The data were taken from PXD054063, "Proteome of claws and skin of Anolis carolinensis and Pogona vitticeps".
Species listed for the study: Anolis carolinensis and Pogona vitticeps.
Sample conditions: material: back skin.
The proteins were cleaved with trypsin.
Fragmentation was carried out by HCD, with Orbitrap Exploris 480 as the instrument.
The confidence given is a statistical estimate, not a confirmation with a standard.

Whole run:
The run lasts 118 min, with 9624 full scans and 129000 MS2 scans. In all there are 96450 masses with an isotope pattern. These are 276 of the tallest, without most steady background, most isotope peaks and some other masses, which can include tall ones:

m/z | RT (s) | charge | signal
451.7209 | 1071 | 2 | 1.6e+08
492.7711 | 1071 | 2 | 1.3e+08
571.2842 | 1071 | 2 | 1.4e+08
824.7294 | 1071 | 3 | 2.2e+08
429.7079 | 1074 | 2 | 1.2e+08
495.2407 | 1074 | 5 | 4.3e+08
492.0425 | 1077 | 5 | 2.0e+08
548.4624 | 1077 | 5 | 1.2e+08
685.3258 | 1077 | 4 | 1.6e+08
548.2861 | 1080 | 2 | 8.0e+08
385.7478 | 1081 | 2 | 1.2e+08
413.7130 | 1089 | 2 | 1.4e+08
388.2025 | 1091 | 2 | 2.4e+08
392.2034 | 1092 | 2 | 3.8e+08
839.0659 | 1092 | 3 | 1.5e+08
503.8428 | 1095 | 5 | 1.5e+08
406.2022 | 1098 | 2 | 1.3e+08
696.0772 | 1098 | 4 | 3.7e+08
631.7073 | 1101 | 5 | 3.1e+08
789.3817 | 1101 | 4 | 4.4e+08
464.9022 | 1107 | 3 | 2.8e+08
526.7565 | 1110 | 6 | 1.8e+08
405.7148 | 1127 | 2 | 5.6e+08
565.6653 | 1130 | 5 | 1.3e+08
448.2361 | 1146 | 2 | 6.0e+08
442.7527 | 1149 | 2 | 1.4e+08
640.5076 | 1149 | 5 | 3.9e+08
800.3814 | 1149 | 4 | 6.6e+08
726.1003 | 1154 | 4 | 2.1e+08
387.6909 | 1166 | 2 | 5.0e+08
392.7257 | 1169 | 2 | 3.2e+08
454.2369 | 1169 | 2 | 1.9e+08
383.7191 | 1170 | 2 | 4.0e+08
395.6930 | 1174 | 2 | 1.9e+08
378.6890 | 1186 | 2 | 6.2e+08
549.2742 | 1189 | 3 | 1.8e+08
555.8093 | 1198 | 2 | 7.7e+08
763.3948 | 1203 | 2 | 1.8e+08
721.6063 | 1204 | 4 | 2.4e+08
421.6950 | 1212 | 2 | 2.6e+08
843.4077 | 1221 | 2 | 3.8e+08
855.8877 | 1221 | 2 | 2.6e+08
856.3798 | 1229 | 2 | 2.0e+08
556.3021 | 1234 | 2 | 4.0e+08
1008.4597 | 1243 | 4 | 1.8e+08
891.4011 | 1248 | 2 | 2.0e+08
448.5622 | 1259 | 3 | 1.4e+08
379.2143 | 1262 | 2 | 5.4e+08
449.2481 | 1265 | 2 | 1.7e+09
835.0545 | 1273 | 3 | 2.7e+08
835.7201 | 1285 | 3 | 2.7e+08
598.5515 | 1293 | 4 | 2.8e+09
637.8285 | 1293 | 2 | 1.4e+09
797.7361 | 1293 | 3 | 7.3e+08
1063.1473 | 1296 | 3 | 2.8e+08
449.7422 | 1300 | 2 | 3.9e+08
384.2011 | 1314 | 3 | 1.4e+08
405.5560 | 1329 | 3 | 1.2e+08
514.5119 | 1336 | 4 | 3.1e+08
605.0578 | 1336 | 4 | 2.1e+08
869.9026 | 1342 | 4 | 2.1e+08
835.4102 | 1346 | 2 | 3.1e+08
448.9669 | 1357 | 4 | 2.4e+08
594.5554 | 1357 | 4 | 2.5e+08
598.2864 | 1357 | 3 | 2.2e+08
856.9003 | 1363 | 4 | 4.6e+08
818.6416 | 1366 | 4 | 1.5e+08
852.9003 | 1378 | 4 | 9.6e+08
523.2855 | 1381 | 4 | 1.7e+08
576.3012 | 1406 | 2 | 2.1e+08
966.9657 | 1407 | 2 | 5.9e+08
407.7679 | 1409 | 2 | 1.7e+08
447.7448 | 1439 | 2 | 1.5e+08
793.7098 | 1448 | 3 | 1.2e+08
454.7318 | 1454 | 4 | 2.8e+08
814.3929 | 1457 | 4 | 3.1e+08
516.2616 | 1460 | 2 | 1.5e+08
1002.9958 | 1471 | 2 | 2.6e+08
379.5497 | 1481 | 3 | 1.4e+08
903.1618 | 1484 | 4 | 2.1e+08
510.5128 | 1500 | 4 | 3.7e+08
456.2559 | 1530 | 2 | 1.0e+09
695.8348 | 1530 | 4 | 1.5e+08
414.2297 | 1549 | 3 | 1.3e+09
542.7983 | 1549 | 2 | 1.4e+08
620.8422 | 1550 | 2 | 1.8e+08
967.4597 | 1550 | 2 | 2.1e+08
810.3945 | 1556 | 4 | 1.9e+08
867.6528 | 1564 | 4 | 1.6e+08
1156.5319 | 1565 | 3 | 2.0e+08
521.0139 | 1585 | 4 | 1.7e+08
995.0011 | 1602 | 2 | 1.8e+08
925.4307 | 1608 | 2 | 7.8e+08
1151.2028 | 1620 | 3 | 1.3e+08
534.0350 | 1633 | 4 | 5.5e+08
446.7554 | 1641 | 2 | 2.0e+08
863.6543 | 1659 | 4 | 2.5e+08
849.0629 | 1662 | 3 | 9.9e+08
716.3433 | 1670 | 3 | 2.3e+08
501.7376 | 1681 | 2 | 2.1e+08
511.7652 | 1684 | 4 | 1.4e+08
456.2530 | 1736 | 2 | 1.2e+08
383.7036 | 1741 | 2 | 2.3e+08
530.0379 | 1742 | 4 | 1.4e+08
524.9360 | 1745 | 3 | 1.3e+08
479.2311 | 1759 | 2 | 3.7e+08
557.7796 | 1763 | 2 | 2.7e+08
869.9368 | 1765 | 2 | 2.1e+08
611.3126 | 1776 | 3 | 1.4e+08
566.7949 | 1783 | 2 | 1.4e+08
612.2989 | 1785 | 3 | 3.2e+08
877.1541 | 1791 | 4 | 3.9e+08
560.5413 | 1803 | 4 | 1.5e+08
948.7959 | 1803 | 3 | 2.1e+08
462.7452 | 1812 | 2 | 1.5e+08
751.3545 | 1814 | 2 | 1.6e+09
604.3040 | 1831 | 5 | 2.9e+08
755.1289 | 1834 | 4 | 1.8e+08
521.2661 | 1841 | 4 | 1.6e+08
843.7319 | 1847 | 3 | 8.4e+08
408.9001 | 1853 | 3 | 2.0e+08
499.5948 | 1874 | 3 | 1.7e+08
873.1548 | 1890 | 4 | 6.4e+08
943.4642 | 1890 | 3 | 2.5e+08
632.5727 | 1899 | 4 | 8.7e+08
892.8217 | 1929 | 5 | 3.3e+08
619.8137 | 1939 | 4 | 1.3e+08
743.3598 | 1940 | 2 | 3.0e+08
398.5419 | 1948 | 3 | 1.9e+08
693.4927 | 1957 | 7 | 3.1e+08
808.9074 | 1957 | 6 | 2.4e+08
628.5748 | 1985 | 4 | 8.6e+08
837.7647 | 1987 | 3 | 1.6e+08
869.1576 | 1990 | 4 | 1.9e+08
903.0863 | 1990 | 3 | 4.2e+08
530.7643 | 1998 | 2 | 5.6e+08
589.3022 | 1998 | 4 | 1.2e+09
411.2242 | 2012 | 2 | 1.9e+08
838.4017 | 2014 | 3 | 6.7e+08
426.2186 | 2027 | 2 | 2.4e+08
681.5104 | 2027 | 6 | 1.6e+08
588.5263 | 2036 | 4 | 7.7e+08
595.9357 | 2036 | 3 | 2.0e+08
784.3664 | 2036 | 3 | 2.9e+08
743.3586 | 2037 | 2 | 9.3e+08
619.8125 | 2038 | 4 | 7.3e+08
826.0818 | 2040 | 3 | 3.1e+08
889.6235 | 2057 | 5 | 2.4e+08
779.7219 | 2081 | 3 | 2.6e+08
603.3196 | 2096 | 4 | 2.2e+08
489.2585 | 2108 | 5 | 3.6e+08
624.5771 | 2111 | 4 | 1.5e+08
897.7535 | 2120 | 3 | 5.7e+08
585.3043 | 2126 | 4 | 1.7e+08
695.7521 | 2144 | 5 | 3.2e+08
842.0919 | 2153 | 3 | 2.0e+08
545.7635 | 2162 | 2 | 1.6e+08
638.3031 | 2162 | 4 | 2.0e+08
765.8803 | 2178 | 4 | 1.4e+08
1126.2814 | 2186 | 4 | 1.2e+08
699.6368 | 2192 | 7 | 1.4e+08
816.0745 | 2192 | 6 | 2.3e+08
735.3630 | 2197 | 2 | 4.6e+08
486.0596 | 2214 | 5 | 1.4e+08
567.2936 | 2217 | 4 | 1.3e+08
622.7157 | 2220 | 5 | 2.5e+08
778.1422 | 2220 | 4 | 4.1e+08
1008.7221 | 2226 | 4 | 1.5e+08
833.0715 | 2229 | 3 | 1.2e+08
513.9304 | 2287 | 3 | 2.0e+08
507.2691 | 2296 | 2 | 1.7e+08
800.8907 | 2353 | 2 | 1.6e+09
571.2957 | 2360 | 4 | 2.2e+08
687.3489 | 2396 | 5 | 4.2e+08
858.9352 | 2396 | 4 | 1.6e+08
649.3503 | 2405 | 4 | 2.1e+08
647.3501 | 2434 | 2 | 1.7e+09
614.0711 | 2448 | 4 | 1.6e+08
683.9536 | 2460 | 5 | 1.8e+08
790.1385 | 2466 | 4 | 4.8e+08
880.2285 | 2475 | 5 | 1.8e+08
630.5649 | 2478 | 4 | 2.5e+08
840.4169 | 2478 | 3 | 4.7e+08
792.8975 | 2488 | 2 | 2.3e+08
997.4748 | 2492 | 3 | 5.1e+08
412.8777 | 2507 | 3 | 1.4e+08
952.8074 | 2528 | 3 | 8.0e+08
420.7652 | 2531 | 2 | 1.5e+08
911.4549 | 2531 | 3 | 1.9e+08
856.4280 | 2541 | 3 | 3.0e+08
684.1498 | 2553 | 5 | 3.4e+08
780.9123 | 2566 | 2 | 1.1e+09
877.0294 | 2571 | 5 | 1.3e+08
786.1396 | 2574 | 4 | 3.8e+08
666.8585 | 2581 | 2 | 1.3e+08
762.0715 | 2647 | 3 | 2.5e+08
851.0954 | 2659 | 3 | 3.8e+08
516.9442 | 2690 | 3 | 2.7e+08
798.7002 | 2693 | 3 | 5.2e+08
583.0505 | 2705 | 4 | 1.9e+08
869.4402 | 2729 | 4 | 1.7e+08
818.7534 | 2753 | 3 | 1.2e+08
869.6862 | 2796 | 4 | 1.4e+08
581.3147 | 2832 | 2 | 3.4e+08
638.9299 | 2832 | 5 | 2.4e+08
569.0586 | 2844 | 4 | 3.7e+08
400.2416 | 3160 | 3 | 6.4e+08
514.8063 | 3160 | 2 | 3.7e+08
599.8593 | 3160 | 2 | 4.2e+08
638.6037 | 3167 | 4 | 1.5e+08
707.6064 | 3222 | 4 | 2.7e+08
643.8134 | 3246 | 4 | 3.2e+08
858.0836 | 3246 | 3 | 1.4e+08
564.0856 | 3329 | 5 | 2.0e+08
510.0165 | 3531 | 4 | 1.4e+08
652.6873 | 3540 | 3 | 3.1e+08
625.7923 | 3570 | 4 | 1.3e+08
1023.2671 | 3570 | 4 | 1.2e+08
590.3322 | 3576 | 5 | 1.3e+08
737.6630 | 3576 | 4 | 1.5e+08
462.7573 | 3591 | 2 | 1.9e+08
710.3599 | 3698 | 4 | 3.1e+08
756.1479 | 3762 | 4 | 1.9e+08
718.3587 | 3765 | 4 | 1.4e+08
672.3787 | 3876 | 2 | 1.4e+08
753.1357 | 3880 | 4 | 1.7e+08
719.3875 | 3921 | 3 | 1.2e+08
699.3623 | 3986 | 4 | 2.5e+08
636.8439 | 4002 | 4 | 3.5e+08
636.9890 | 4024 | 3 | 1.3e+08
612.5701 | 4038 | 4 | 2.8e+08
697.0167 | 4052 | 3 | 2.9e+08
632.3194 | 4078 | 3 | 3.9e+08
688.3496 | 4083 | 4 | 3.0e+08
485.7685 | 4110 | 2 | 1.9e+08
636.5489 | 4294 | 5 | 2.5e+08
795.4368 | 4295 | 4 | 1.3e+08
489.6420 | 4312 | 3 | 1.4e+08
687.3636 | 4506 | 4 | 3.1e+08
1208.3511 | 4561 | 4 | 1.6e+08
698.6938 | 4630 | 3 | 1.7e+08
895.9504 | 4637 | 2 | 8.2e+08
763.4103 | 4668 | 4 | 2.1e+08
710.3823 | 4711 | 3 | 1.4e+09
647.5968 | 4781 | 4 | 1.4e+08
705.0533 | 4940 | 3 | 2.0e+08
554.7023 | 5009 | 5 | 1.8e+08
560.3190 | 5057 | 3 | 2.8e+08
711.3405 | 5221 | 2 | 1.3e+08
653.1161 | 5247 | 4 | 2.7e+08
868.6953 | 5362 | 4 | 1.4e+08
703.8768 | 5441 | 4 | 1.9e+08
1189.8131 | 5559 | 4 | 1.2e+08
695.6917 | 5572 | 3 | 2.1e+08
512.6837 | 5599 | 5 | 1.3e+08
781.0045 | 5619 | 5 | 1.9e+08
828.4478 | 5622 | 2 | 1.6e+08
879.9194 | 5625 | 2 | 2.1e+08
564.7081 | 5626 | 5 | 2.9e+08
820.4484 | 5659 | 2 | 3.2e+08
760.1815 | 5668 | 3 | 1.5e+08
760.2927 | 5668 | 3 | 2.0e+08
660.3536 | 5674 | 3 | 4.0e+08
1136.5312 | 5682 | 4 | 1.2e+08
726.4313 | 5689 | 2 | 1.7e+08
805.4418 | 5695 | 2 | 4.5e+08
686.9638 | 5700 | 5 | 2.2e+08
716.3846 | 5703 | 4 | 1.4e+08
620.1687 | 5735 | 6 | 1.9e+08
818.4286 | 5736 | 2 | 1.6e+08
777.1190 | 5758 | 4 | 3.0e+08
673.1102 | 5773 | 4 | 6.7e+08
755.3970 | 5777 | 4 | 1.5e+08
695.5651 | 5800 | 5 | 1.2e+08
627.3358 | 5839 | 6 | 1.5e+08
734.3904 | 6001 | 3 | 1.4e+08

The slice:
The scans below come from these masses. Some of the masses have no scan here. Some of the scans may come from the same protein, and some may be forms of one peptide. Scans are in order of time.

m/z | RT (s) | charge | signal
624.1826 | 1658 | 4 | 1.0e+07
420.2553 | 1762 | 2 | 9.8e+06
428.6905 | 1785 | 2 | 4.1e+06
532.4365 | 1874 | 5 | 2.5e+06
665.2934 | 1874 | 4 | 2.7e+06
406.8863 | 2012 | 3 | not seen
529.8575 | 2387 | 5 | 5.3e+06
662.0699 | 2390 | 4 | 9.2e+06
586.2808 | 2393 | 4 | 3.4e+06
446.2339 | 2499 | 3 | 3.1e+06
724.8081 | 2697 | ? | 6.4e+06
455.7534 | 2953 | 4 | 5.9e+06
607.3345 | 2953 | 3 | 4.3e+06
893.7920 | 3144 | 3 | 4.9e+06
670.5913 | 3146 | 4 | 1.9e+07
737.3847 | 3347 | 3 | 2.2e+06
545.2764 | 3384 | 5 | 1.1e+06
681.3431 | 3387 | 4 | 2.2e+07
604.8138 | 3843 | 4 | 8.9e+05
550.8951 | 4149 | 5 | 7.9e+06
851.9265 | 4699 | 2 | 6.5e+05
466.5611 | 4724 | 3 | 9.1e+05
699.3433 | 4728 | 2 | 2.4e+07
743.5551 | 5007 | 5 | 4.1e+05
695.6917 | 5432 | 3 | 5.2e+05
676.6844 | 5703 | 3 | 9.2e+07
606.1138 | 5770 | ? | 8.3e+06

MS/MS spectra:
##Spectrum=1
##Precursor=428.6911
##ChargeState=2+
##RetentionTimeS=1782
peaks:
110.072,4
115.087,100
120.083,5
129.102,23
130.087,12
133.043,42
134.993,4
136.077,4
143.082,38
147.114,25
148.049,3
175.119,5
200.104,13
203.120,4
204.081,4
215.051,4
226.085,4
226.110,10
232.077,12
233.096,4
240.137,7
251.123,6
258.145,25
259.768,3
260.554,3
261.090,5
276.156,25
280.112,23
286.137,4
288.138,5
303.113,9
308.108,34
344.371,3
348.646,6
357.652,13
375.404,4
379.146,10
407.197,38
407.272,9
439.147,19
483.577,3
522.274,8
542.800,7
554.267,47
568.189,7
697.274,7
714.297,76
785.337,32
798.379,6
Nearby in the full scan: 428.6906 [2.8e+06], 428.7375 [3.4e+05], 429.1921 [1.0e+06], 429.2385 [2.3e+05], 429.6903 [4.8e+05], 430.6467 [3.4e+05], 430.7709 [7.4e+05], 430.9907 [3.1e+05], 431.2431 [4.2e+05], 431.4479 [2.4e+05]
Ion assignments: 147.114 y1 +K, 276.156 y2 +E, 407.197 y3 +M, 554.267 y4 +F, 714.297 y5 +C[+57.0215], 357.652 y5(2+), 785.337 y6 +A, 143.082 b2 +AA, 303.113 b3 +C[+57.0215], 129.102 y1-18, 130.087 y1-17, 258.145 y2-18, 697.274 y5-17, 348.646 y5-18(2+), 115.087 a2, 204.081 int AC[+57.0215]-28, 232.077 int AC[+57.0215], 233.096 int ME-28, 261.090 int ME, 280.112 int C[+57.0215]F-28, 308.108 int C[+57.0215]F, 379.146 int AC[+57.0215]F, 439.147 int C[+57.0215]FM, 568.189 int C[+57.0215]FME, 120.083 immonium F, 133.043 immonium C(cam)
Matches:
#1 AAC[+57.0215]FMEK (confidence 99%)

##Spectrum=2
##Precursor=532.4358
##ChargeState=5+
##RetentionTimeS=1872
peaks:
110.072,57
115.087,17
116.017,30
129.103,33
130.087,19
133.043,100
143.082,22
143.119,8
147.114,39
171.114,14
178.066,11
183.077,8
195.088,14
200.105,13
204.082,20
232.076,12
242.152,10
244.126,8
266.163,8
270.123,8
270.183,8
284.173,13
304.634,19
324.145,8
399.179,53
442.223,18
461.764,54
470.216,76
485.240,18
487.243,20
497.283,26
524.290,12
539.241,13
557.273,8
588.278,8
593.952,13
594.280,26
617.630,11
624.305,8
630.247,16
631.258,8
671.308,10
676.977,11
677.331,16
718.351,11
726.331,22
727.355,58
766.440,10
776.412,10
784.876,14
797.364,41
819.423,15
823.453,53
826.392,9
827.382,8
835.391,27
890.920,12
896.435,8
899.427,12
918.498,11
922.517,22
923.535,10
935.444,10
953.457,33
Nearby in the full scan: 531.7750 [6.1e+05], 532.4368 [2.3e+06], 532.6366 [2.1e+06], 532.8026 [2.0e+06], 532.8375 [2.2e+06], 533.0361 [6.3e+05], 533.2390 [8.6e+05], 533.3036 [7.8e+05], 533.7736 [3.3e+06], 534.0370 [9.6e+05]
Ion assignments: 147.114 y1 +K, 284.173 y2 +H, 727.355 y11(2+), 485.240 y11(3+), 784.876 y12(2+) +D, 835.391 y13(2+) +T, 557.273 y13(3+), 899.427 y14(2+) +Q, 676.977 y16(3+) +C[+57.0215]A, 195.088 b2 +HG, 399.179 b4 +FG, 470.216 b5 +A, 630.247 b6 +C[+57.0215], 129.103 y1-18, 130.087 y1-17, 266.163 y2-18, 718.351 y11-18(2+), 826.392 y13-18(2+), 890.920 y14-17(2+), 324.145 b3-18, 442.223 a5, 110.072 immonium H, 133.043 immonium C(cam)
Matches:
#1 HGFGAC[+57.0215]C[+57.0215]AQTDPERHEC[+57.0215]FLTHK (confidence 90%)

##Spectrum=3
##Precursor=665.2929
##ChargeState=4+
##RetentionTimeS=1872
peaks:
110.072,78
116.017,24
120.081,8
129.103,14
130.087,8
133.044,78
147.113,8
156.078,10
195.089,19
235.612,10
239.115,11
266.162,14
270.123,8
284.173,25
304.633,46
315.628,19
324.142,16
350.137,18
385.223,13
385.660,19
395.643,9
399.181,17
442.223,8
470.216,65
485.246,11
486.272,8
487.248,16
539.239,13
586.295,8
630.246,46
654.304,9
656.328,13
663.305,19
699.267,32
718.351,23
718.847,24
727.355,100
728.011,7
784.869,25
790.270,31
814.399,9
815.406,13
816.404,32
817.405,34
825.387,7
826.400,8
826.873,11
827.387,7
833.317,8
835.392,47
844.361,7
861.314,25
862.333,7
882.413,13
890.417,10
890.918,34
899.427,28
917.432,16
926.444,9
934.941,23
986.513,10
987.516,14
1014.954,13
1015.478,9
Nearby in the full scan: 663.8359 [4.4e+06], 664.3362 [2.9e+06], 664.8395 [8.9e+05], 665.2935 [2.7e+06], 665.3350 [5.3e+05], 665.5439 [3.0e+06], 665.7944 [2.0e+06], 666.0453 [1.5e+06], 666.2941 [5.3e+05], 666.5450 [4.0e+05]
Same neutral mass as scan 2, in a different charge state and at about the same time. Shared peaks include that scan's b5, b6, y1, y2, y11(2+), y12(2+), y13(2+) and y14(2+).
Ion assignments: 147.113 y1 +K, 284.173 y2 +H, 385.223 y3 +T, 727.355 y11(2+), 784.869 y12(2+) +D, 835.392 y13(2+) +T, 899.427 y14(2+) +Q, 934.941 y15(2+) +A, 1014.954 y16(2+) +C[+57.0215], 195.089 b2 +HG, 399.181 b4 +FG, 470.216 b5 +A, 235.612 b5(2+), 630.246 b6 +C[+57.0215], 315.628 b6(2+), 790.270 b7 +C[+57.0215], 395.643 b7(2+), 861.314 b8 +A, 129.103 y1-18, 130.087 y1-17, 266.162 y2-18, 718.351 y11-18(2+), 718.847 y11-17(2+), 826.873 y13-17(2+), 890.417 y14-18(2+), 890.918 y14-17(2+), 324.142 b3-18, 442.223 a5, 833.317 a8, 239.115 int TH, 110.072 immonium H, 120.081 immonium F, 133.044 immonium C(cam)
Matches:
#1 HGFGAC[+57.0215]C[+57.0215]AQTDPERHEC[+57.0215]FLTHK (confidence 99%)

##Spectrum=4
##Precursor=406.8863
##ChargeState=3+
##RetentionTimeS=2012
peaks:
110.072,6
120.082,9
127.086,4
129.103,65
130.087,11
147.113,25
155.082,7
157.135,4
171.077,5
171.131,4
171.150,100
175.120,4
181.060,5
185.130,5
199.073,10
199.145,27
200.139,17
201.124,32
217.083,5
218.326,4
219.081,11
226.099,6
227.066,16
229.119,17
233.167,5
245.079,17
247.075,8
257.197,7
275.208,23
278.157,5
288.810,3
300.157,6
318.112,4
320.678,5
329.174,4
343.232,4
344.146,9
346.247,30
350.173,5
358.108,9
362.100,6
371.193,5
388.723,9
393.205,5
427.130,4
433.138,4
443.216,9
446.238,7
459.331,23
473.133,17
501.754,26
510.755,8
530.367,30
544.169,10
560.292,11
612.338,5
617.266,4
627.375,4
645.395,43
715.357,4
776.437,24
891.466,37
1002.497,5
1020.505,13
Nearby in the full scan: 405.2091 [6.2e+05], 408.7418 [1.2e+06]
Ion assignments: 147.113 y1 +K, 275.208 y2 +K, 346.247 y3 +A, 459.331 y4 +L, 530.367 y5 +A, 645.395 y6 +D, 776.437 y7 +M, 388.723 y7(2+), 891.466 y8 +D, 446.238 y8(2+), 1020.505 y9 +E, 510.755 y9(2+), 560.292 y10(2+) +V, 199.145 b2 +VV, 443.216 b4 +ED, 129.103 y1-18, 130.087 y1-17, 257.197 y2-18, 1002.497 y9-18, 501.754 y9-18(2+), 171.150 a2, 157.135 int AL-28, 185.130 int AL, 200.139 int AK, 201.124 int VE-28, 217.083 int ED-28, 219.081 int DM-28, 227.066 int ED-18, 229.119 int VE, 245.079 int ED, 247.075 int DM, 300.157 int DAL, 318.112 int MDA, 344.146 int VED, 371.193 int DALA, 433.138 int DMDA
Matches:
#1 VVEDMDALAKK (confidence 99%)

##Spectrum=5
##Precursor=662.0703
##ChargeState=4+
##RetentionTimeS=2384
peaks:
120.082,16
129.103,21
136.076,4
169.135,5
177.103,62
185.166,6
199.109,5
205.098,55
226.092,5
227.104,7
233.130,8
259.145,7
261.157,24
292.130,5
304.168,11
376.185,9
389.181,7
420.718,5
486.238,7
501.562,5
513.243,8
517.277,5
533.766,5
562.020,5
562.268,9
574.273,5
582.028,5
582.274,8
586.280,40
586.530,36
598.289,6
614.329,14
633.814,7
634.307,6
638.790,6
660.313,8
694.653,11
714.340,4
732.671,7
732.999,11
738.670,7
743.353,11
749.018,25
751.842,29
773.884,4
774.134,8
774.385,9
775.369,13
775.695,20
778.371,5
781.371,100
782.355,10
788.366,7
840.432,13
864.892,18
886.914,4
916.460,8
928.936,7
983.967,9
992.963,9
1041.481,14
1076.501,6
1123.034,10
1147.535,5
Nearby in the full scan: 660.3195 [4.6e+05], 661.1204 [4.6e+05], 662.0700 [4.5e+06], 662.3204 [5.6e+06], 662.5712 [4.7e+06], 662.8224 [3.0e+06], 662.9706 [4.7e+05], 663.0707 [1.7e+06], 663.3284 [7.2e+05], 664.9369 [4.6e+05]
Ion assignments: 261.157 y2 +NK, 376.185 y3 +D, 513.243 y4 +H, 660.313 y5 +F, 788.366 y6 +Q, 916.460 y7 +K, 1076.501 y8 +C[+57.0215], 1147.535 y9 +A, 574.273 y9(2+), 638.790 y10(2+) +E, 751.842 y12(2+) +PE, 501.562 y12(3+), 864.892 y14(2+) +PE, 928.936 y15(2+) +K, 992.963 y16(2+) +Q, 1123.034 y18(2+) +PY, 749.018 y18(3+), 781.371 y19(3+) +P, 586.280 y19(4+), 205.098 b2 +GF, 304.168 b3 +V, 129.103 y1-18, 983.967 y16-18(2+), 177.103 a2, 199.109 int PE-28, 227.104 int PE, 292.130 int YQ, 389.181 int PYQ, 486.238 int PPYQ, 517.277 int PYQK, 614.329 int PPYQK, 120.082 immonium F, 136.076 immonium Y, 586.530 y19(4+) M+1
Matches:
#1 GFVPPYQKPEPEEAC[+57.0215]KQFHDNK (confidence 99%)

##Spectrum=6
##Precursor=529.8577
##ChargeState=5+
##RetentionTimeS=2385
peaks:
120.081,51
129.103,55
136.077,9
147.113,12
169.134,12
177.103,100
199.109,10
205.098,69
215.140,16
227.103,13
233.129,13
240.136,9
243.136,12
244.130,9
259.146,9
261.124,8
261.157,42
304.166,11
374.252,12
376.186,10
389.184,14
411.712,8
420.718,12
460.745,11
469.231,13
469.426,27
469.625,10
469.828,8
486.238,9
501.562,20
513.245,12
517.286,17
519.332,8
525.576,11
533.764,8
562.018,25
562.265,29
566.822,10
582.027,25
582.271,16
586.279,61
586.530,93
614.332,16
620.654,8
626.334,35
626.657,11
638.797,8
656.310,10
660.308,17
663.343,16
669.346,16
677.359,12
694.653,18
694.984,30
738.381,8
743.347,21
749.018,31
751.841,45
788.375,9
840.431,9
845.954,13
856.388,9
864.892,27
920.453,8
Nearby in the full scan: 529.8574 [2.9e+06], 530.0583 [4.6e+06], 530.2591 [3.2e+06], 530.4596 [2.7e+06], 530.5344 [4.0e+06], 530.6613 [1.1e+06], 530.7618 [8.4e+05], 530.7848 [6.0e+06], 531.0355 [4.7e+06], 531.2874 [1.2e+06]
The same neutral mass as scan 5, in a different charge state and at about the same time. Recurring here: that scan's y4, y5, y6, y10(2+), y12(2+), y12(3+), y14(2+) and y18(3+).
Ion assignments: 147.113 y1 +K, 261.157 y2 +N, 376.186 y3 +D, 513.245 y4 +H, 660.308 y5 +F, 788.375 y6 +Q, 638.797 y10(2+), 751.841 y12(2+) +PE, 501.562 y12(3+), 864.892 y14(2+) +PE, 749.018 y18(3+), 205.098 b2 +GF, 304.166 b3 +V, 129.103 y1-18, 244.130 y2-17, 856.388 b15-18(2+), 920.453 b16-18(2+), 177.103 a2, 389.184 int PYQ, 486.238 int PPYQ, 614.332 int PPYQK, 120.081 immonium F, 136.077 immonium Y
Matches:
#1 GFVPPYQKPEPEEAC[+57.0215]KQFHDNK (confidence 99%)

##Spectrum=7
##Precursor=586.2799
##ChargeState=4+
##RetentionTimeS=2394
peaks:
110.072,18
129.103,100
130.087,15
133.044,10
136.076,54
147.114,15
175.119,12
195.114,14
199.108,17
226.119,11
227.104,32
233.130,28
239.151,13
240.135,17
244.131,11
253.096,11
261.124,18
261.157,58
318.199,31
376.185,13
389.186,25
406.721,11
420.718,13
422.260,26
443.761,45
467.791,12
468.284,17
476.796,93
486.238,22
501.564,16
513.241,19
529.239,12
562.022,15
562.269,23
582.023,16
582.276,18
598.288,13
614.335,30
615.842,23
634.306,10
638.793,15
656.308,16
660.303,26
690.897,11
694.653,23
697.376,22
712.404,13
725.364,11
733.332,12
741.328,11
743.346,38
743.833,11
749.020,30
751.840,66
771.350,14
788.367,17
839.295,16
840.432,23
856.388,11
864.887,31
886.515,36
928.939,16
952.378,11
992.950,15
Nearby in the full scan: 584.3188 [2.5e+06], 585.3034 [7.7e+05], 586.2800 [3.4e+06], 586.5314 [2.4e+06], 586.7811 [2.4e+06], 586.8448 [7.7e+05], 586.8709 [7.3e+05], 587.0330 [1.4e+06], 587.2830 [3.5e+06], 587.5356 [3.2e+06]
Against scan 5, the neutral mass is about 303.16 Da lighter. Recurring here: that scan's y5, y6, y10(2+), y12(2+), y12(3+), y14(2+), y15(2+) and y18(3+).
Ion assignments: 147.114 y1 +K, 261.157 y2 +N, 376.185 y3 +D, 513.241 y4 +H, 660.303 y5 +F, 788.367 y6 +Q, 638.793 y10(2+), 751.840 y12(2+) +PE, 501.564 y12(3+), 864.887 y14(2+) +PE, 928.939 y15(2+) +K, 749.020 y18(3+) +PYQ, 195.114 b2 +PP, 486.238 b4 +YQ, 614.335 b5 +K, 840.432 b7 +PE, 420.718 b7(2+), 598.288 b10(2+) +PEE, 656.308 b16(3+), 694.653 b17(3+) +D, 129.103 y1-18, 130.087 y1-17, 244.131 y2-17, 771.350 y6-17, 856.388 y14-17(2+), 582.023 parent-17(4+), 199.108 int PE-28, 227.104 int PE, 233.130 int PY-28, 253.096 int HD, 261.124 int PY, 389.186 int PYQ, 110.072 immonium H, 133.044 immonium C(cam), 136.076 immonium Y, 582.276 parent-17(4+) M+1
Matches:
#1 PPYQKPEPEEAC[+57.0215]KQFHDNK (confidence 99%)

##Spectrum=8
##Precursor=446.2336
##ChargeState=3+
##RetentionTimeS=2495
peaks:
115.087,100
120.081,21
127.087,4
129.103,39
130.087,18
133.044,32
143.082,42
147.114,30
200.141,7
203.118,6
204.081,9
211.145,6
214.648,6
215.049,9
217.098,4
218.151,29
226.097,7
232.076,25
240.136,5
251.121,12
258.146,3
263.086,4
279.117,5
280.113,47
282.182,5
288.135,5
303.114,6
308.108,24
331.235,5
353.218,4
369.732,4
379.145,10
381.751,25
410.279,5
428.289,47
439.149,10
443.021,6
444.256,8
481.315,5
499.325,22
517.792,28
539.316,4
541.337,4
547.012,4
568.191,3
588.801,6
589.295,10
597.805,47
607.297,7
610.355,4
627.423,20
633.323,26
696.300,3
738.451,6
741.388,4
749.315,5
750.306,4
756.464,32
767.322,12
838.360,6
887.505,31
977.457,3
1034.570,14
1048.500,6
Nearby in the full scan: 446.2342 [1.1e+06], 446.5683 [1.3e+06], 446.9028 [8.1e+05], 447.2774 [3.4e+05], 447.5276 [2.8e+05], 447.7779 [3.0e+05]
Relative to scan 1, this peptide measures about 480.31 Da heavier. The peaks in common include scan 1's b2, b3 and y1. Shifted by that mass, divided by the ion's charge: that scan's y2 to 756.464 (y7 here), y3 to 887.505 (y8 here), y4 to 1034.570 (y9 here), y5(2+) to 597.805 (y10(2+) here).
Ion assignments: 147.114 y1 +K, 218.151 y2 +A, 331.235 y3 +L, 428.289 y4 +P, 214.648 y4(2+), 499.325 y5 +A, 627.423 y6 +K, 756.464 y7 +E, 887.505 y8 +M, 444.256 y8(2+), 1034.570 y9 +F, 517.792 y9(2+), 597.805 y10(2+) +C[+57.0215], 633.323 y11(2+) +A, 143.082 b2 +AA, 303.114 b3 +C[+57.0215], 838.360 b7, 129.103 y1-18, 130.087 y1-17, 200.141 y2-18, 410.279 y4-18, 738.451 y7-18, 369.732 y7-18(2+), 588.801 y10-18(2+), 589.295 y10-17(2+), 115.087 a2, 204.081 int AC[+57.0215]-28, 211.145 int PL, 232.076 int AC[+57.0215], 240.136 int EK-18, 251.121 int FM-28, 258.146 int EK, 279.117 int FM, 280.113 int C[+57.0215]F-28, 282.182 int APL, 308.108 int C[+57.0215]F, 353.218 int APLA, 379.145 int AC[+57.0215]F, 439.149 int C[+57.0215]FM, 568.191 int C[+57.0215]FME, 120.081 immonium F, 133.044 immonium C(cam)
Matches:
#1 AAC[+57.0215]FMEKAPLAK (confidence 99%)

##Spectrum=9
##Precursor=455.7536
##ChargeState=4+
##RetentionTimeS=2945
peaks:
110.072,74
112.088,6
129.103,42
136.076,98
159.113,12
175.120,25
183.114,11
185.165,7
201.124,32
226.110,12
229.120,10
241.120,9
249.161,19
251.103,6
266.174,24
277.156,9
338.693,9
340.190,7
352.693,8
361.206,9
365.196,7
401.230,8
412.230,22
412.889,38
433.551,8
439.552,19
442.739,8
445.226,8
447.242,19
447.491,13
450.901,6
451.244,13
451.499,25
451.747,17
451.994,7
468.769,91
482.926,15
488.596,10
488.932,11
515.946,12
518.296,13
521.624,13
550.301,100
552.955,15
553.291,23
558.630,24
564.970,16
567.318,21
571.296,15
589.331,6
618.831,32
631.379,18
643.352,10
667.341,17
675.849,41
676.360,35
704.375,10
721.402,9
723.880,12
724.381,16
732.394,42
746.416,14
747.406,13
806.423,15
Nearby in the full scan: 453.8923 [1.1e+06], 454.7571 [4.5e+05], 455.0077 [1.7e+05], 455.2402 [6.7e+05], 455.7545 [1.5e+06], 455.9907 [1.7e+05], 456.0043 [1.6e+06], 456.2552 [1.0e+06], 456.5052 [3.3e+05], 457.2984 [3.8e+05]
Ion assignments: 175.120 y1 +R, 266.174 y4(2+) +ISR, 412.230 y6(2+) +YE, 468.769 y7(2+) +L, 550.301 y8(2+) +Y, 618.831 y9(2+) +H, 412.889 y9(3+), 675.849 y10(2+) +N, 450.901 y10(3+), 732.394 y11(2+) +L, 488.596 y11(3+), 521.624 y12(3+) +V, 721.402 b6, 361.206 b6(2+), 442.739 b7(2+) +Y, 401.230 y3-17, 643.352 y5-17, 806.423 y6-17, 667.341 y10-17(2+), 723.880 y11-17(2+), 241.120 b2-17, 340.190 b3-17, 567.318 b5-17, 704.375 b6-17, 352.693 b6-17(2+), 451.244 parent-18(4+), 451.499 parent-17(4+), 183.114 int IS-18, 201.124 int IS, 229.120 int EV, 249.161 int YL-28, 277.156 int YL, 365.196 int LNH, 110.072 immonium H, 112.088 immonium R-17, 136.076 immonium Y, 451.747 parent-17(4+) M+1, 451.994 parent-17(4+) M+2, 488.932 y11(3+) M+1, 724.381 y11-17(2+) M+1
Matches:
#1 KEVLNHYLYEISRR (confidence 99%)

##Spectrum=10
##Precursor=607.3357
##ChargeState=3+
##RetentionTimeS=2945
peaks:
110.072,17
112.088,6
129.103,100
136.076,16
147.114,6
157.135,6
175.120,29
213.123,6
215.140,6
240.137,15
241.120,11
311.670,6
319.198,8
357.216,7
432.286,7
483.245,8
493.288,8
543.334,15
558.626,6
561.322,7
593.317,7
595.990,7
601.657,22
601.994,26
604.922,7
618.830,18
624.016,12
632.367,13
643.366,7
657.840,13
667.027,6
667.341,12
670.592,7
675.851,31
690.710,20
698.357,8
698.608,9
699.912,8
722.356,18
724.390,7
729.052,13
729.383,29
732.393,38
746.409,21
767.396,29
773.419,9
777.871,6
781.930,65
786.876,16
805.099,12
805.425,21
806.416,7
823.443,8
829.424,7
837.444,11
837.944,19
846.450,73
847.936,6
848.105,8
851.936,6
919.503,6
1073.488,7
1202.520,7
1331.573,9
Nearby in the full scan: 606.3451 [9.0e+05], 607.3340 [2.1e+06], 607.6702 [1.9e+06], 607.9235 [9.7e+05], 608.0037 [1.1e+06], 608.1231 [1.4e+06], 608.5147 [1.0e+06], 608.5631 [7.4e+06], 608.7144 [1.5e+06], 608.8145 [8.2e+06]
The same neutral mass as scan 9, in a different charge state and at about the same time. Shared peaks include scan 9's y1, y9(2+), y10(2+) and y11(2+).
Ion assignments: 175.120 y1 +R, 823.443 y6, 618.830 y9(2+) +HYL, 675.851 y10(2+) +N, 732.393 y11(2+) +L, 781.930 y12(2+) +V, 846.450 y13(2+) +E, 357.216 b3 +KEV, 806.416 y6-17, 919.503 y7-17, 667.341 y10-17(2+), 773.419 y12-17(2+), 837.444 y13-18(2+), 837.944 y13-17(2+), 240.137 b2-18, 241.120 b2-17, 601.657 parent-17(3+), 110.072 immonium H, 112.088 immonium R-17, 136.076 immonium Y, 601.994 parent-17(3+) M+1
Matches:
#1 KEVLNHYLYEISRR (confidence 99%)

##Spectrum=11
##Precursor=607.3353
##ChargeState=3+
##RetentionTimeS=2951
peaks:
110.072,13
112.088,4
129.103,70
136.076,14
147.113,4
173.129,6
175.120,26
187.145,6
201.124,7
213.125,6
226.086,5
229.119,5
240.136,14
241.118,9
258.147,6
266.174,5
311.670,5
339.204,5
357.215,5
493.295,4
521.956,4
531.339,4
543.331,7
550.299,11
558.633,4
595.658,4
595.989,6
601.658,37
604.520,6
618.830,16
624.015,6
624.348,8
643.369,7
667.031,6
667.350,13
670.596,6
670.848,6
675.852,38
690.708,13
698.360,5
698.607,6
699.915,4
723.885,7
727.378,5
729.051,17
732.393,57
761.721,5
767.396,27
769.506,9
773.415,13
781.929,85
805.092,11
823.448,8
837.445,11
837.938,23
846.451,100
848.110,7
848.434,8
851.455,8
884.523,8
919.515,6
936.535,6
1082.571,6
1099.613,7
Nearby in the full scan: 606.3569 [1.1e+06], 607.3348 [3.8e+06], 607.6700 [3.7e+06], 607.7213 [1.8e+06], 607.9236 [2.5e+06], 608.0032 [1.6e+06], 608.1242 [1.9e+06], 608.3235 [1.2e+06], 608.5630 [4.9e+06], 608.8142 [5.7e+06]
Same precursor as scan 10 and at about the same time. The peaks in common include that scan's b3, y1, y6, y9(2+), y10(2+), y11(2+), y12(2+) and y13(2+).
Ion assignments: 175.120 y1 +R, 531.339 y4 +ISR, 266.174 y4(2+), 823.448 y6 +YE, 936.535 y7 +L, 550.299 y8(2+) +Y, 618.830 y9(2+) +H, 675.852 y10(2+) +N, 732.393 y11(2+) +L, 781.929 y12(2+) +V, 846.451 y13(2+) +E, 258.147 b2 +KE, 357.215 b3 +V, 919.515 y7-17, 1082.571 y8-17, 723.885 y11-17(2+), 773.415 y12-17(2+), 837.445 y13-18(2+), 837.938 y13-17(2+), 240.136 b2-18, 241.118 b2-17, 339.204 b3-18, 601.658 parent-17(3+), 173.129 int IS-28, 201.124 int IS, 229.119 int EV, 110.072 immonium H, 112.088 immonium R-17, 136.076 immonium Y
Matches:
#1 KEVLNHYLYEISRR (confidence 99%)

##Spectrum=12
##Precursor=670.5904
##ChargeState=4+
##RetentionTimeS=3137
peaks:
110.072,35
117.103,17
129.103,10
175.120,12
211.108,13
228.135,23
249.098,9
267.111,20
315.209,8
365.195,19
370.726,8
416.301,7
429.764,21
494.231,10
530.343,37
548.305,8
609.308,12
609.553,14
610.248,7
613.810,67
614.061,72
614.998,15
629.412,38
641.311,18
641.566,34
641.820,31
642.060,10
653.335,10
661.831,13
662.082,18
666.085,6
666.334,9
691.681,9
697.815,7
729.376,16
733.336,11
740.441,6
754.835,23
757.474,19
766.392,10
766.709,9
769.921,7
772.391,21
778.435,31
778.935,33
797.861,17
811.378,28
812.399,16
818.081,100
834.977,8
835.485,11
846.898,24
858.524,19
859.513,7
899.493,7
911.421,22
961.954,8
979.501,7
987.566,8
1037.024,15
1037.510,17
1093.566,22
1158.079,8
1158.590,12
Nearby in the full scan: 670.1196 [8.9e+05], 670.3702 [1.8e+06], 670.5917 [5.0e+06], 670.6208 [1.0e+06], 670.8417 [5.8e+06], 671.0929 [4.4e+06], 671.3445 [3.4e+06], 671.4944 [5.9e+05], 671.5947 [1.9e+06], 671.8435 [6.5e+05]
Ion assignments: 175.120 y1 +R, 416.301 y3 +KL, 530.343 y4 +N, 629.412 y5 +V, 315.209 y5(2+), 757.474 y6 +Q, 858.524 y7 +T, 429.764 y7(2+), 987.566 y8 +E, 548.305 y14(3+), 614.998 y16(3+) +AE, 979.501 y17(2+) +D, 653.335 y17(3+), 1037.024 y18(2+) +D, 691.681 y18(3+), 1093.566 y19(2+) +L, 729.376 y19(3+), 1158.079 y20(2+) +E, 772.391 y20(3+), 818.081 y21(3+) +H, 613.810 y21(4+), 228.135 b2 +VQ, 365.195 b3 +H, 494.231 b4 +E, 754.835 b13(2+), 811.378 b14(2+) +I, 846.898 b15(2+) +A, 911.421 b16(2+) +E, 961.954 b17(2+) +T, 740.441 y6-17, 370.726 y6-17(2+), 211.108 b2-17, 666.085 parent-18(4+), 666.334 parent-17(4+), 249.098 int HE-18, 267.111 int HE, 110.072 immonium H, 614.061 y21(4+) M+1, 1158.590 y20(2+) M+1
Matches:
#1 VQHELDDAEERADIAETQVNKLR (confidence 99%)

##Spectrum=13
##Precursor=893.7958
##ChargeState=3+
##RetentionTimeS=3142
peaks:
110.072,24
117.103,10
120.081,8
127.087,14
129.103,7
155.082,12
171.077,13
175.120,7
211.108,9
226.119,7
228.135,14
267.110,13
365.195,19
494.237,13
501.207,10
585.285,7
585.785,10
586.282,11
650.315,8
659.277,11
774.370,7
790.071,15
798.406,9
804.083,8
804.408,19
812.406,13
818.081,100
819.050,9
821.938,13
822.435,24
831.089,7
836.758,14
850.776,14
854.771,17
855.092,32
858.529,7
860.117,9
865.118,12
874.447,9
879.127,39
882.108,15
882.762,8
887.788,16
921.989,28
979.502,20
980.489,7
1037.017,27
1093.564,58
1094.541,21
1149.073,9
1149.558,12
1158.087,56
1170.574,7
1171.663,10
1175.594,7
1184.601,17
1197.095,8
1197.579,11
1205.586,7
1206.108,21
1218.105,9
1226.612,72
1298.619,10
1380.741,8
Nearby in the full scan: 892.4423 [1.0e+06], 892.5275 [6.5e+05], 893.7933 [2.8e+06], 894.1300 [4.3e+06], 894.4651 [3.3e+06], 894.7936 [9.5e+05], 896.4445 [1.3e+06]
Same neutral mass as scan 12, in a different charge state and at about the same time. Shared peaks include scan 12's b4, y1, y7, y17(2+), y18(2+), y19(2+), y20(2+) and y21(3+).
Ion assignments: 175.120 y1 +R, 858.529 y7, 921.989 y16(2+), 979.502 y17(2+) +D, 1037.017 y18(2+) +D, 1093.564 y19(2+) +L, 1158.087 y20(2+) +E, 1226.612 y21(2+) +H, 818.081 y21(3+), 228.135 b2 +VQ, 365.195 b3 +H, 494.237 b4 +E, 1149.073 y20-18(2+), 1149.558 y20-17(2+), 1218.105 y21-17(2+), 211.108 b2-17, 887.788 parent-18(3+), 110.072 immonium H
Matches:
#1 VQHELDDAEERADIAETQVNKLR (confidence 90%)

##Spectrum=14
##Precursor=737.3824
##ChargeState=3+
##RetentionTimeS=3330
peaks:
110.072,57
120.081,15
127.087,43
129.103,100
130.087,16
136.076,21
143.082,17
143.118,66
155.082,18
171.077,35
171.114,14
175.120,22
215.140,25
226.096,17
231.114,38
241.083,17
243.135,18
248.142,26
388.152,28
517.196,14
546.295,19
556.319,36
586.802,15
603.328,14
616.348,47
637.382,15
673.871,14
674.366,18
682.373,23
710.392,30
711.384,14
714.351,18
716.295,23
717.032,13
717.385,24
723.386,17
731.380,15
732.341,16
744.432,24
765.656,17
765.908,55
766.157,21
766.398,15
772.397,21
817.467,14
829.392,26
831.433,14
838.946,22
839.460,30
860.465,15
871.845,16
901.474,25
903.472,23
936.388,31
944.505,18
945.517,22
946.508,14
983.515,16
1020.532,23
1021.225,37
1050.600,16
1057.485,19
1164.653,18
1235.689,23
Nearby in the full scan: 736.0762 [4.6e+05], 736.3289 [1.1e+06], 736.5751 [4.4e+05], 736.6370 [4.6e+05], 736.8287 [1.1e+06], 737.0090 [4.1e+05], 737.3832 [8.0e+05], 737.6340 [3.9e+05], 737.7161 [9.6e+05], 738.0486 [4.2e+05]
Ion assignments: 637.382 y4, 1050.600 y8, 1164.653 y9 +N, 1235.689 y10 +A, 682.373 y11(2+) +Q, 838.946 y14(2+) +AEL, 903.472 y15(2+) +E, 129.103 y1-18, 130.087 y1-17, 673.871 y11-17(2+), 388.152 b3-17, 517.196 b4-17, 716.295 b6-18, 248.142 a2, 731.380 parent-18(3+), 120.081 immonium F, 136.076 immonium Y
Matches:
#1 QFEEAELQANSNLVK[+43.0058]YRK (confidence 35%)
#2 other (confidence 65%)

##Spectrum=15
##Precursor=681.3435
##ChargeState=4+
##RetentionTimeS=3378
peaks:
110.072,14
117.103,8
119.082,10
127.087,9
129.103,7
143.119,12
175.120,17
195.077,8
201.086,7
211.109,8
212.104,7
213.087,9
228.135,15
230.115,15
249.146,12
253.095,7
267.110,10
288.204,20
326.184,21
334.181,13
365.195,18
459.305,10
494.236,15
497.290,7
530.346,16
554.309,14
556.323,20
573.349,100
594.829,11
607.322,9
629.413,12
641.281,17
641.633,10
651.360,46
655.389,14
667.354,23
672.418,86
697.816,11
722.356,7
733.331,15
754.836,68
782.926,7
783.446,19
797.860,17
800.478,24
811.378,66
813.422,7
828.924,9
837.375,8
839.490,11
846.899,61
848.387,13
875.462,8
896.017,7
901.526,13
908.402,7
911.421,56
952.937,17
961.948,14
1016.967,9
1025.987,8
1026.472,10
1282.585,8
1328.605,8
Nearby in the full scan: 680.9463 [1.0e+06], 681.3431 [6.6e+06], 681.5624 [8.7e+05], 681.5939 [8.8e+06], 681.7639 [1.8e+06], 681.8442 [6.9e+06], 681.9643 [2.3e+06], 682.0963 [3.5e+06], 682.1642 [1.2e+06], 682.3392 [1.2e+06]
Compared with scan 13, this peptide measures about 42.98 Da heavier. The peaks in common include scan 13's b2, b3, b4 and y1. Shifted by that mass: that scan's y7 to 901.526.
Ion assignments: 175.120 y1 +R, 288.204 y2 +L, 459.305 y3 +K[+43.0058], 573.349 y4 +N, 672.418 y5 +V, 800.478 y6 +Q, 901.526 y7 +T, 228.135 b2 +VQ, 365.195 b3 +H, 494.236 b4 +E, 607.322 b5 +L, 722.356 b6 +D, 837.375 b7 +D, 754.836 b13(2+), 811.378 b14(2+) +I, 846.899 b15(2+) +A, 911.421 b16(2+) +E, 961.948 b17(2+) +T, 641.633 b17(3+), 556.323 y4-17, 655.389 y5-17, 783.446 y6-17, 211.109 b2-17, 952.937 b17-18(2+), 1016.967 b18-18(2+), 201.086 int AE, 212.104 int TQ-18, 230.115 int TQ, 267.110 int HE, 110.072 immonium H
Matches:
#1 VQHELDDAEERADIAETQVNK[+43.0058]LR (confidence 90%)

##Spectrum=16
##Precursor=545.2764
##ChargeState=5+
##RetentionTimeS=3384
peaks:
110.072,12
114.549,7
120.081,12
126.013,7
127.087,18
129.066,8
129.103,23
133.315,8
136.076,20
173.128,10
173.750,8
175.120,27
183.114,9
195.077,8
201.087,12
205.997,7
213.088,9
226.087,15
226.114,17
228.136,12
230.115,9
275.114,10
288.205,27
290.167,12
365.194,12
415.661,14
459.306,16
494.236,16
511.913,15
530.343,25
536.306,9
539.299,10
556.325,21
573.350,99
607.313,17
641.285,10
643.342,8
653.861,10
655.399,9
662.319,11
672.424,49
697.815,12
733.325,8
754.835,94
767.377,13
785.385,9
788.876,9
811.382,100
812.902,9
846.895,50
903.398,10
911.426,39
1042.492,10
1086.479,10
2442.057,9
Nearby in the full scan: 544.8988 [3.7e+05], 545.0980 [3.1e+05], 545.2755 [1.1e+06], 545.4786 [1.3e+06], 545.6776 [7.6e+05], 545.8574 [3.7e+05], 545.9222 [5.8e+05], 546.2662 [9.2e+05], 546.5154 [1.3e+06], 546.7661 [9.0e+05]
The same neutral mass as scan 15, at another charge and at about the same time. Shared peaks include scan 15's b14(2+), b15(2+), b16(2+), y1, y2, y3, y4 and y5.
Ion assignments: 175.120 y1 +R, 288.205 y2 +L, 459.306 y3 +K[+43.0058], 573.350 y4 +N, 672.424 y5 +V, 228.136 b2 +VQ, 365.194 b3 +H, 494.236 b4 +E, 754.835 b13(2+), 811.382 b14(2+) +I, 846.895 b15(2+) +A, 911.426 b16(2+) +E, 556.325 y4-17, 655.399 y5-17, 201.087 int AE, 230.115 int TQ, 110.072 immonium H
Matches:
#1 VQHELDDAEERADIAETQVNK[+43.0058]LR (confidence 90%)

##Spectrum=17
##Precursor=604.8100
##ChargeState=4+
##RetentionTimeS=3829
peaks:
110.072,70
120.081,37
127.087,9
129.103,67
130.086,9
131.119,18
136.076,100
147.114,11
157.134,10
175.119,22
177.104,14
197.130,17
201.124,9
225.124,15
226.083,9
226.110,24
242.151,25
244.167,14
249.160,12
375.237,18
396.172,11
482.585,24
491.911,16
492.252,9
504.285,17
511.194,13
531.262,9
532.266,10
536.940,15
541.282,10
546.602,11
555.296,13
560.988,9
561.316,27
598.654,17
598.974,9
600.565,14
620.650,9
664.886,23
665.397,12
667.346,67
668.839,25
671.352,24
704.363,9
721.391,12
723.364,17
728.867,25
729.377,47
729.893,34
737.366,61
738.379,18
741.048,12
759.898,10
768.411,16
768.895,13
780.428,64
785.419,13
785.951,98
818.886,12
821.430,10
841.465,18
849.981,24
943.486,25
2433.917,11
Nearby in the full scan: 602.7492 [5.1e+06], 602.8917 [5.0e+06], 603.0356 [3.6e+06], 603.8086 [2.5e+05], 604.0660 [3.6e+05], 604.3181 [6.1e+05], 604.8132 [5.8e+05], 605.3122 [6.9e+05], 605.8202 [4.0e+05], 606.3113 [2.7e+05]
Ion assignments: 175.119 y1 +R, 375.237 y3 +IS, 504.285 y4 +E, 667.346 y5 +Y, 780.428 y6 +L, 943.486 y7 +Y, 768.411 y12(2+), 555.296 y13(3+) +K, 396.172 b3 +[-17.0265]-QFH, 511.194 b4 +D, 668.839 b11(2+), 737.366 b12(2+) +H, 491.911 b12(3+), 818.886 b13(2+) +Y, 532.266 y8-17(2+), 759.898 y12-17(2+), 201.124 int IS, 110.072 immonium H, 120.081 immonium F, 136.076 immonium Y
Matches:
#1 [-17.0265]-QFHDNKKEVLNHYLYEISR (confidence 99%)

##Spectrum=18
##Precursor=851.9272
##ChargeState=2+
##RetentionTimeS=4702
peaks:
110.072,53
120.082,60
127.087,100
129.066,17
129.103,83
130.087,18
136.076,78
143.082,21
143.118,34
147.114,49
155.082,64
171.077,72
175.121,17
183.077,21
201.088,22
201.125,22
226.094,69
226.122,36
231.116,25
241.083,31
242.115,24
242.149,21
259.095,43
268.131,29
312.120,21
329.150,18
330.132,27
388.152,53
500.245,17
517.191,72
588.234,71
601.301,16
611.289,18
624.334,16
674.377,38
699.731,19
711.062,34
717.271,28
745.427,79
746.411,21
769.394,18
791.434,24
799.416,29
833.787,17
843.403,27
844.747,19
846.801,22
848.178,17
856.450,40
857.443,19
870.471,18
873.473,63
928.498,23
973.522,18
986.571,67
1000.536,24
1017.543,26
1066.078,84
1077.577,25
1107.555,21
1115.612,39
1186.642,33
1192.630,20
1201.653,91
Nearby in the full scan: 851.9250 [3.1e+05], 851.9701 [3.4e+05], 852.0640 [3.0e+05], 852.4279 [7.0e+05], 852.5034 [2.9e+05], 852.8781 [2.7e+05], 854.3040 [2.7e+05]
Ion assignments: 147.114 y1 +K, 674.377 y6, 745.427 y7 +A, 873.473 y8 +Q, 986.571 y9 +L, 1115.612 y10 +E, 1186.642 y11 +A, 388.152 b3 +[-17.0265]-QFE, 517.191 b4 +E, 588.234 b5 +A, 717.271 b6 +E, 129.103 y1-18, 130.087 y1-17, 856.450 y8-17, 231.116 a2, 843.403 parent-17(2+), 312.120 int EEA-18, 330.132 int EEA, 120.082 immonium F
Matches:
#1 [-17.0265]-QFEEAELQANSNLVK (confidence 99%)

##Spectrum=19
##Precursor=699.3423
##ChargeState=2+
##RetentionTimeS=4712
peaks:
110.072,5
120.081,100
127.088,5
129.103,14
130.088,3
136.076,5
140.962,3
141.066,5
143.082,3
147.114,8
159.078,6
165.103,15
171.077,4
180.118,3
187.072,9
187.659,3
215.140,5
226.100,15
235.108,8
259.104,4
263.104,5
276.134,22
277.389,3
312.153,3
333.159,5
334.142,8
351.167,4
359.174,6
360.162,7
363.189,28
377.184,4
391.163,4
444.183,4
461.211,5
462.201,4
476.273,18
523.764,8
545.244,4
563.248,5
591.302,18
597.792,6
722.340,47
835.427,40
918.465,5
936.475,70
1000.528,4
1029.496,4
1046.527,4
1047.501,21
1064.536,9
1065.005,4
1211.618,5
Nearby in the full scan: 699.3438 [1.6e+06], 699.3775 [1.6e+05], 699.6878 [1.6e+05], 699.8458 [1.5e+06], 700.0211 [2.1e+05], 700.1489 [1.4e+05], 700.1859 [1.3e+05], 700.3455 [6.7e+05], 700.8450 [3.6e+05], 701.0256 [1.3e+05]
Ion assignments: 147.114 y1 +K, 363.189 y3 +SE, 476.273 y4 +L, 591.302 y5 +D, 722.340 y6 +M, 835.427 y7 +I, 936.475 y8 +T, 1064.536 y9 +Q, 187.072 b2 +AD, 334.142 b3 +F, 462.201 b4 +Q, 563.248 b5 +T, 129.103 y1-18, 130.088 y1-17, 918.465 y8-18, 1046.527 y9-18, 1047.501 y9-17, 523.764 y9-18(2+), 597.792 y10-17(2+), 545.244 b5-18, 159.078 a2, 215.140 int TI, 235.108 int DF-28, 263.104 int DF, 276.134 int FQ, 359.174 int FQT-18, 360.162 int IMD, 377.184 int FQT, 391.163 int DFQ, 461.211 int TIMD, 120.081 immonium F
Matches:
#1 ADFQTIMDLSEK (confidence 99%)

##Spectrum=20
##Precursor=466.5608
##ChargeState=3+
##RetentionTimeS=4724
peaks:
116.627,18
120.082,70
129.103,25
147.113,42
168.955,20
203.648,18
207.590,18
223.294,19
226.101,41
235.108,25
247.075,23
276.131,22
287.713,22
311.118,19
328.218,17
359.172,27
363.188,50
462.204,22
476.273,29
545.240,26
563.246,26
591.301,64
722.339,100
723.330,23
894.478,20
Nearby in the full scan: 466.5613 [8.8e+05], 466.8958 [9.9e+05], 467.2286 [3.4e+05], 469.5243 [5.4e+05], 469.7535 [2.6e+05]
Same neutral mass as scan 19, in a different charge state and at about the same time. The peaks in common include scan 19's b4, b5, y1, y3, y4, y5 and y6.
Ion assignments: 147.113 y1 +K, 363.188 y3 +SE, 476.273 y4 +L, 591.301 y5 +D, 722.339 y6 +M, 462.204 b4, 563.246 b5 +T, 129.103 y1-18, 545.240 b5-18, 247.075 int MD, 120.082 immonium F
Matches:
#1 ADFQTIMDLSEK (confidence 99%)

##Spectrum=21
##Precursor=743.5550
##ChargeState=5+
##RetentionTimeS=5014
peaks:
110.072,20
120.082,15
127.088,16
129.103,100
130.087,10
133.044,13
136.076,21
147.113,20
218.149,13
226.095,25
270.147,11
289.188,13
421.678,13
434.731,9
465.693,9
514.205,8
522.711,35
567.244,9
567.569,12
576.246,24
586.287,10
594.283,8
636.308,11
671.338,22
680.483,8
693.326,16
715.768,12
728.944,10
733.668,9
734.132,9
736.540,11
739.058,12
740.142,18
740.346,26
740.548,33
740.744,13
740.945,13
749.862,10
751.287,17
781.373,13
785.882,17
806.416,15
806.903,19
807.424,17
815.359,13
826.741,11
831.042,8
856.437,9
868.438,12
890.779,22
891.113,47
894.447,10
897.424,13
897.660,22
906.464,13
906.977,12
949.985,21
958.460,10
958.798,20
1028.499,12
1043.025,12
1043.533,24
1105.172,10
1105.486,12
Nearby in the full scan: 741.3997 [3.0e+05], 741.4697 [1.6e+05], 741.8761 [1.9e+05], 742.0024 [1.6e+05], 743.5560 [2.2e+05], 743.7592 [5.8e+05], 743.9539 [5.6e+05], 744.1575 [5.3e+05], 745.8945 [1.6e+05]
Ion assignments: no ion series assigned
Matches: unassigned

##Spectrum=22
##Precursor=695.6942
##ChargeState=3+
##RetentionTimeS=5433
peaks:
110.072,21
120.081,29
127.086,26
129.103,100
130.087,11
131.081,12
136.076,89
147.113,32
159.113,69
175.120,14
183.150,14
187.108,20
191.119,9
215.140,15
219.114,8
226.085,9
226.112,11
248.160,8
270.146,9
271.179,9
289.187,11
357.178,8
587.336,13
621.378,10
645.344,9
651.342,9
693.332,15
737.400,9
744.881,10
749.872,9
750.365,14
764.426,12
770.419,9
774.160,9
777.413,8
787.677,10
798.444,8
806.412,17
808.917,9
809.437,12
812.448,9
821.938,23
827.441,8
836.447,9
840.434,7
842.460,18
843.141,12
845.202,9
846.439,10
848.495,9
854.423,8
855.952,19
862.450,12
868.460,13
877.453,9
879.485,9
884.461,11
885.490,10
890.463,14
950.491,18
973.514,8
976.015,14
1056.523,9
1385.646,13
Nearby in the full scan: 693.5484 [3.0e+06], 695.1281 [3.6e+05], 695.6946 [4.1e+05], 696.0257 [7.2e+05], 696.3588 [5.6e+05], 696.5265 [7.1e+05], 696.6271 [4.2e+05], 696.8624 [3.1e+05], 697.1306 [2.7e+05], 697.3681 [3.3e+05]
Ion assignments: 147.113 y1 +K, 289.187 y3 +AA, 868.460 y8, 1385.646 y12, 693.332 y12(2+), 749.872 y13(2+) +L, 806.412 y14(2+) +L, 855.952 y15(2+) +V, 187.108 b2 +SV, 587.336 b6, 129.103 y1-18, 130.087 y1-17, 271.179 y3-18, 357.178 b4-18, 159.113 a2, 110.072 immonium H
Matches:
#1 SVSTVLLDEIC[+57.0215]HEEAIAAK (confidence 90%)

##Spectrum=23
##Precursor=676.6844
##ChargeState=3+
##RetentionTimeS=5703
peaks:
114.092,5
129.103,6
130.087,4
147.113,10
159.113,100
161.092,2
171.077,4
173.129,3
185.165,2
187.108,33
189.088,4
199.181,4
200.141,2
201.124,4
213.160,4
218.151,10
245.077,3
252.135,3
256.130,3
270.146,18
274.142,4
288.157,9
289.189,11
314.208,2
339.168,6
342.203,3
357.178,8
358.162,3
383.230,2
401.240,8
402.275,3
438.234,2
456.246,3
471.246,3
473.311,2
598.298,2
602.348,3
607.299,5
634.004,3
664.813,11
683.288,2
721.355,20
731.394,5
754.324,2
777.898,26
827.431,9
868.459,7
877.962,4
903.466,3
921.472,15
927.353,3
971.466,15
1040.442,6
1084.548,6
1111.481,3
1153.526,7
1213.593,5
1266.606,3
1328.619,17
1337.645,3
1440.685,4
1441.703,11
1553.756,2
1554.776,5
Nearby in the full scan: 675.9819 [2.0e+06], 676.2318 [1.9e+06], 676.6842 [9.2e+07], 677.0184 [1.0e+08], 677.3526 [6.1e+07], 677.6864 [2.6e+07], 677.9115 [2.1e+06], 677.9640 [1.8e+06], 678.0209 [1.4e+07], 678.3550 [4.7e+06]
Against scan 22, the neutral mass is about 57.03 Da lighter. The peaks in common include that scan's b2, y1, y3 and y8. Shifted by that mass, divided by the ion's charge: that scan's y12 to 1328.619, y12(2+) to 664.813, y13(2+) to 721.355, y14(2+) to 777.898, y15(2+) to 827.431.
Ion assignments: 147.113 y1 +K, 218.151 y2 +A, 289.189 y3 +A, 402.275 y4 +I, 473.311 y5 +A, 602.348 y6 +E, 731.394 y7 +E, 868.459 y8 +H, 971.466 y9 +C, 1084.548 y10 +I, 1213.593 y11 +E, 607.299 y11(2+), 1328.619 y12 +D, 664.813 y12(2+), 1441.703 y13 +L, 721.355 y13(2+), 1554.776 y14 +L, 777.898 y14(2+), 827.431 y15(2+) +V, 877.962 y16(2+) +T, 921.472 y17(2+) +S, 187.108 b2 +SV, 274.142 b3 +S, 129.103 y1-18, 130.087 y1-17, 200.141 y2-18, 201.124 y2-17, 598.298 y11-18(2+), 256.130 b3-18, 357.178 b4-18, 456.246 b5-18, 159.113 a2, 161.092 int ST-28, 171.077 int ST-18, 185.165 int VL-28, 189.088 int ST, 213.160 int VL, 245.077 int DE, 270.146 int VST-18, 288.157 int VST, 314.208 int TVL, 342.203 int LLD, 358.162 int LDE, 401.240 int STVL, 471.246 int LLDE
Matches:
#1 SVSTVLLDEICHEEAIAAK (confidence 99%)

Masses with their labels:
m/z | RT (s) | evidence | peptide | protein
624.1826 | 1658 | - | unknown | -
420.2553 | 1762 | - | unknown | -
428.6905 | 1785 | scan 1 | AAC[+57.0215]FMEK | Alpha-fetoprotein-like (A0A6J0V7Y0)
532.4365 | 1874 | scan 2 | HGFGAC[+57.0215]C[+57.0215]AQTDPERHEC[+57.0215]FLTHK | Alpha-fetoprotein-like (A0A6J0V7Y0)
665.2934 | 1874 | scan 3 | HGFGAC[+57.0215]C[+57.0215]AQTDPERHEC[+57.0215]FLTHK | Alpha-fetoprotein-like (A0A6J0V7Y0)
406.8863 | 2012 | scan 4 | VVEDMDALAKK | Alpha-fetoprotein-like (A0A6J0V7Y0)
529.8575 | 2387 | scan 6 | GFVPPYQKPEPEEAC[+57.0215]KQFHDNK | Alpha-fetoprotein-like (A0A6J0V7Y0)
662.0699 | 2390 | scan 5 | GFVPPYQKPEPEEAC[+57.0215]KQFHDNK | Alpha-fetoprotein-like (A0A6J0V7Y0)
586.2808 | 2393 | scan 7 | PPYQKPEPEEAC[+57.0215]KQFHDNK | Alpha-fetoprotein-like (A0A6J0V7Y0)
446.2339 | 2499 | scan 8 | AAC[+57.0215]FMEKAPLAK | Alpha-fetoprotein-like (A0A6J0V7Y0)
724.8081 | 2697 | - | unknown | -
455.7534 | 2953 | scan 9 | KEVLNHYLYEISRR | Alpha-fetoprotein-like (A0A6J0V7Y0)
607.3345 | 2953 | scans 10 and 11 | KEVLNHYLYEISRR | Alpha-fetoprotein-like (A0A6J0V7Y0)
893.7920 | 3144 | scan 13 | VQHELDDAEERADIAETQVNKLR | MYH7B
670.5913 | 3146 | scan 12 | VQHELDDAEERADIAETQVNKLR | MYH7B
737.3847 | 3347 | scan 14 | QFEEAELQANSNLVK[+43.0058]YRK (only a guess) | MYH7B, if the peptide is right
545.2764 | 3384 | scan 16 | VQHELDDAEERADIAETQVNK[+43.0058]LR | MYH7B
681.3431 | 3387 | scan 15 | VQHELDDAEERADIAETQVNK[+43.0058]LR | MYH7B
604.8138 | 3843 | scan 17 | [-17.0265]-QFHDNKKEVLNHYLYEISR | Alpha-fetoprotein-like (A0A6J0V7Y0)
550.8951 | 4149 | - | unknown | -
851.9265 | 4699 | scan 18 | [-17.0265]-QFEEAELQANSNLVK | MYH7B
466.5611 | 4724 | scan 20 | ADFQTIMDLSEK | Alpha-fetoprotein-like (A0A6J0V7Y0)
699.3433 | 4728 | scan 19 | ADFQTIMDLSEK | Alpha-fetoprotein-like (A0A6J0V7Y0)
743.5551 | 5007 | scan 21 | unknown | -
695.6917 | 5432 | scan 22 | SVSTVLLDEIC[+57.0215]HEEAIAAK | Alpha-fetoprotein-like (A0A6J0V7Y0)
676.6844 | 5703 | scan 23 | SVSTVLLDEICHEEAIAAK | Alpha-fetoprotein-like (A0A6J0V7Y0)
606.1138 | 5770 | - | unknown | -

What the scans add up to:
- Scans 1, 2, 3, 4, 5, 6, 7, 8, 9, 10, 11, 17, 19, 20, 22 and 23: 10 peptides of Alpha-fetoprotein-like (LOC110089918, A0A6J0V7Y0). These scans cover residues 68-78, 92-132, 137-172, 202-213 and 253-264 of its 613 residues.
- Scans 12, 13, 15, 16 and 18: 2 peptides of LOW QUALITY PROTEIN: myosin-7B (MYH7B, A0ABM5G4M9). These scans cover residues 1894-1908 and 1912-1934 of its 1947 residues. Scan 14 may belong here too.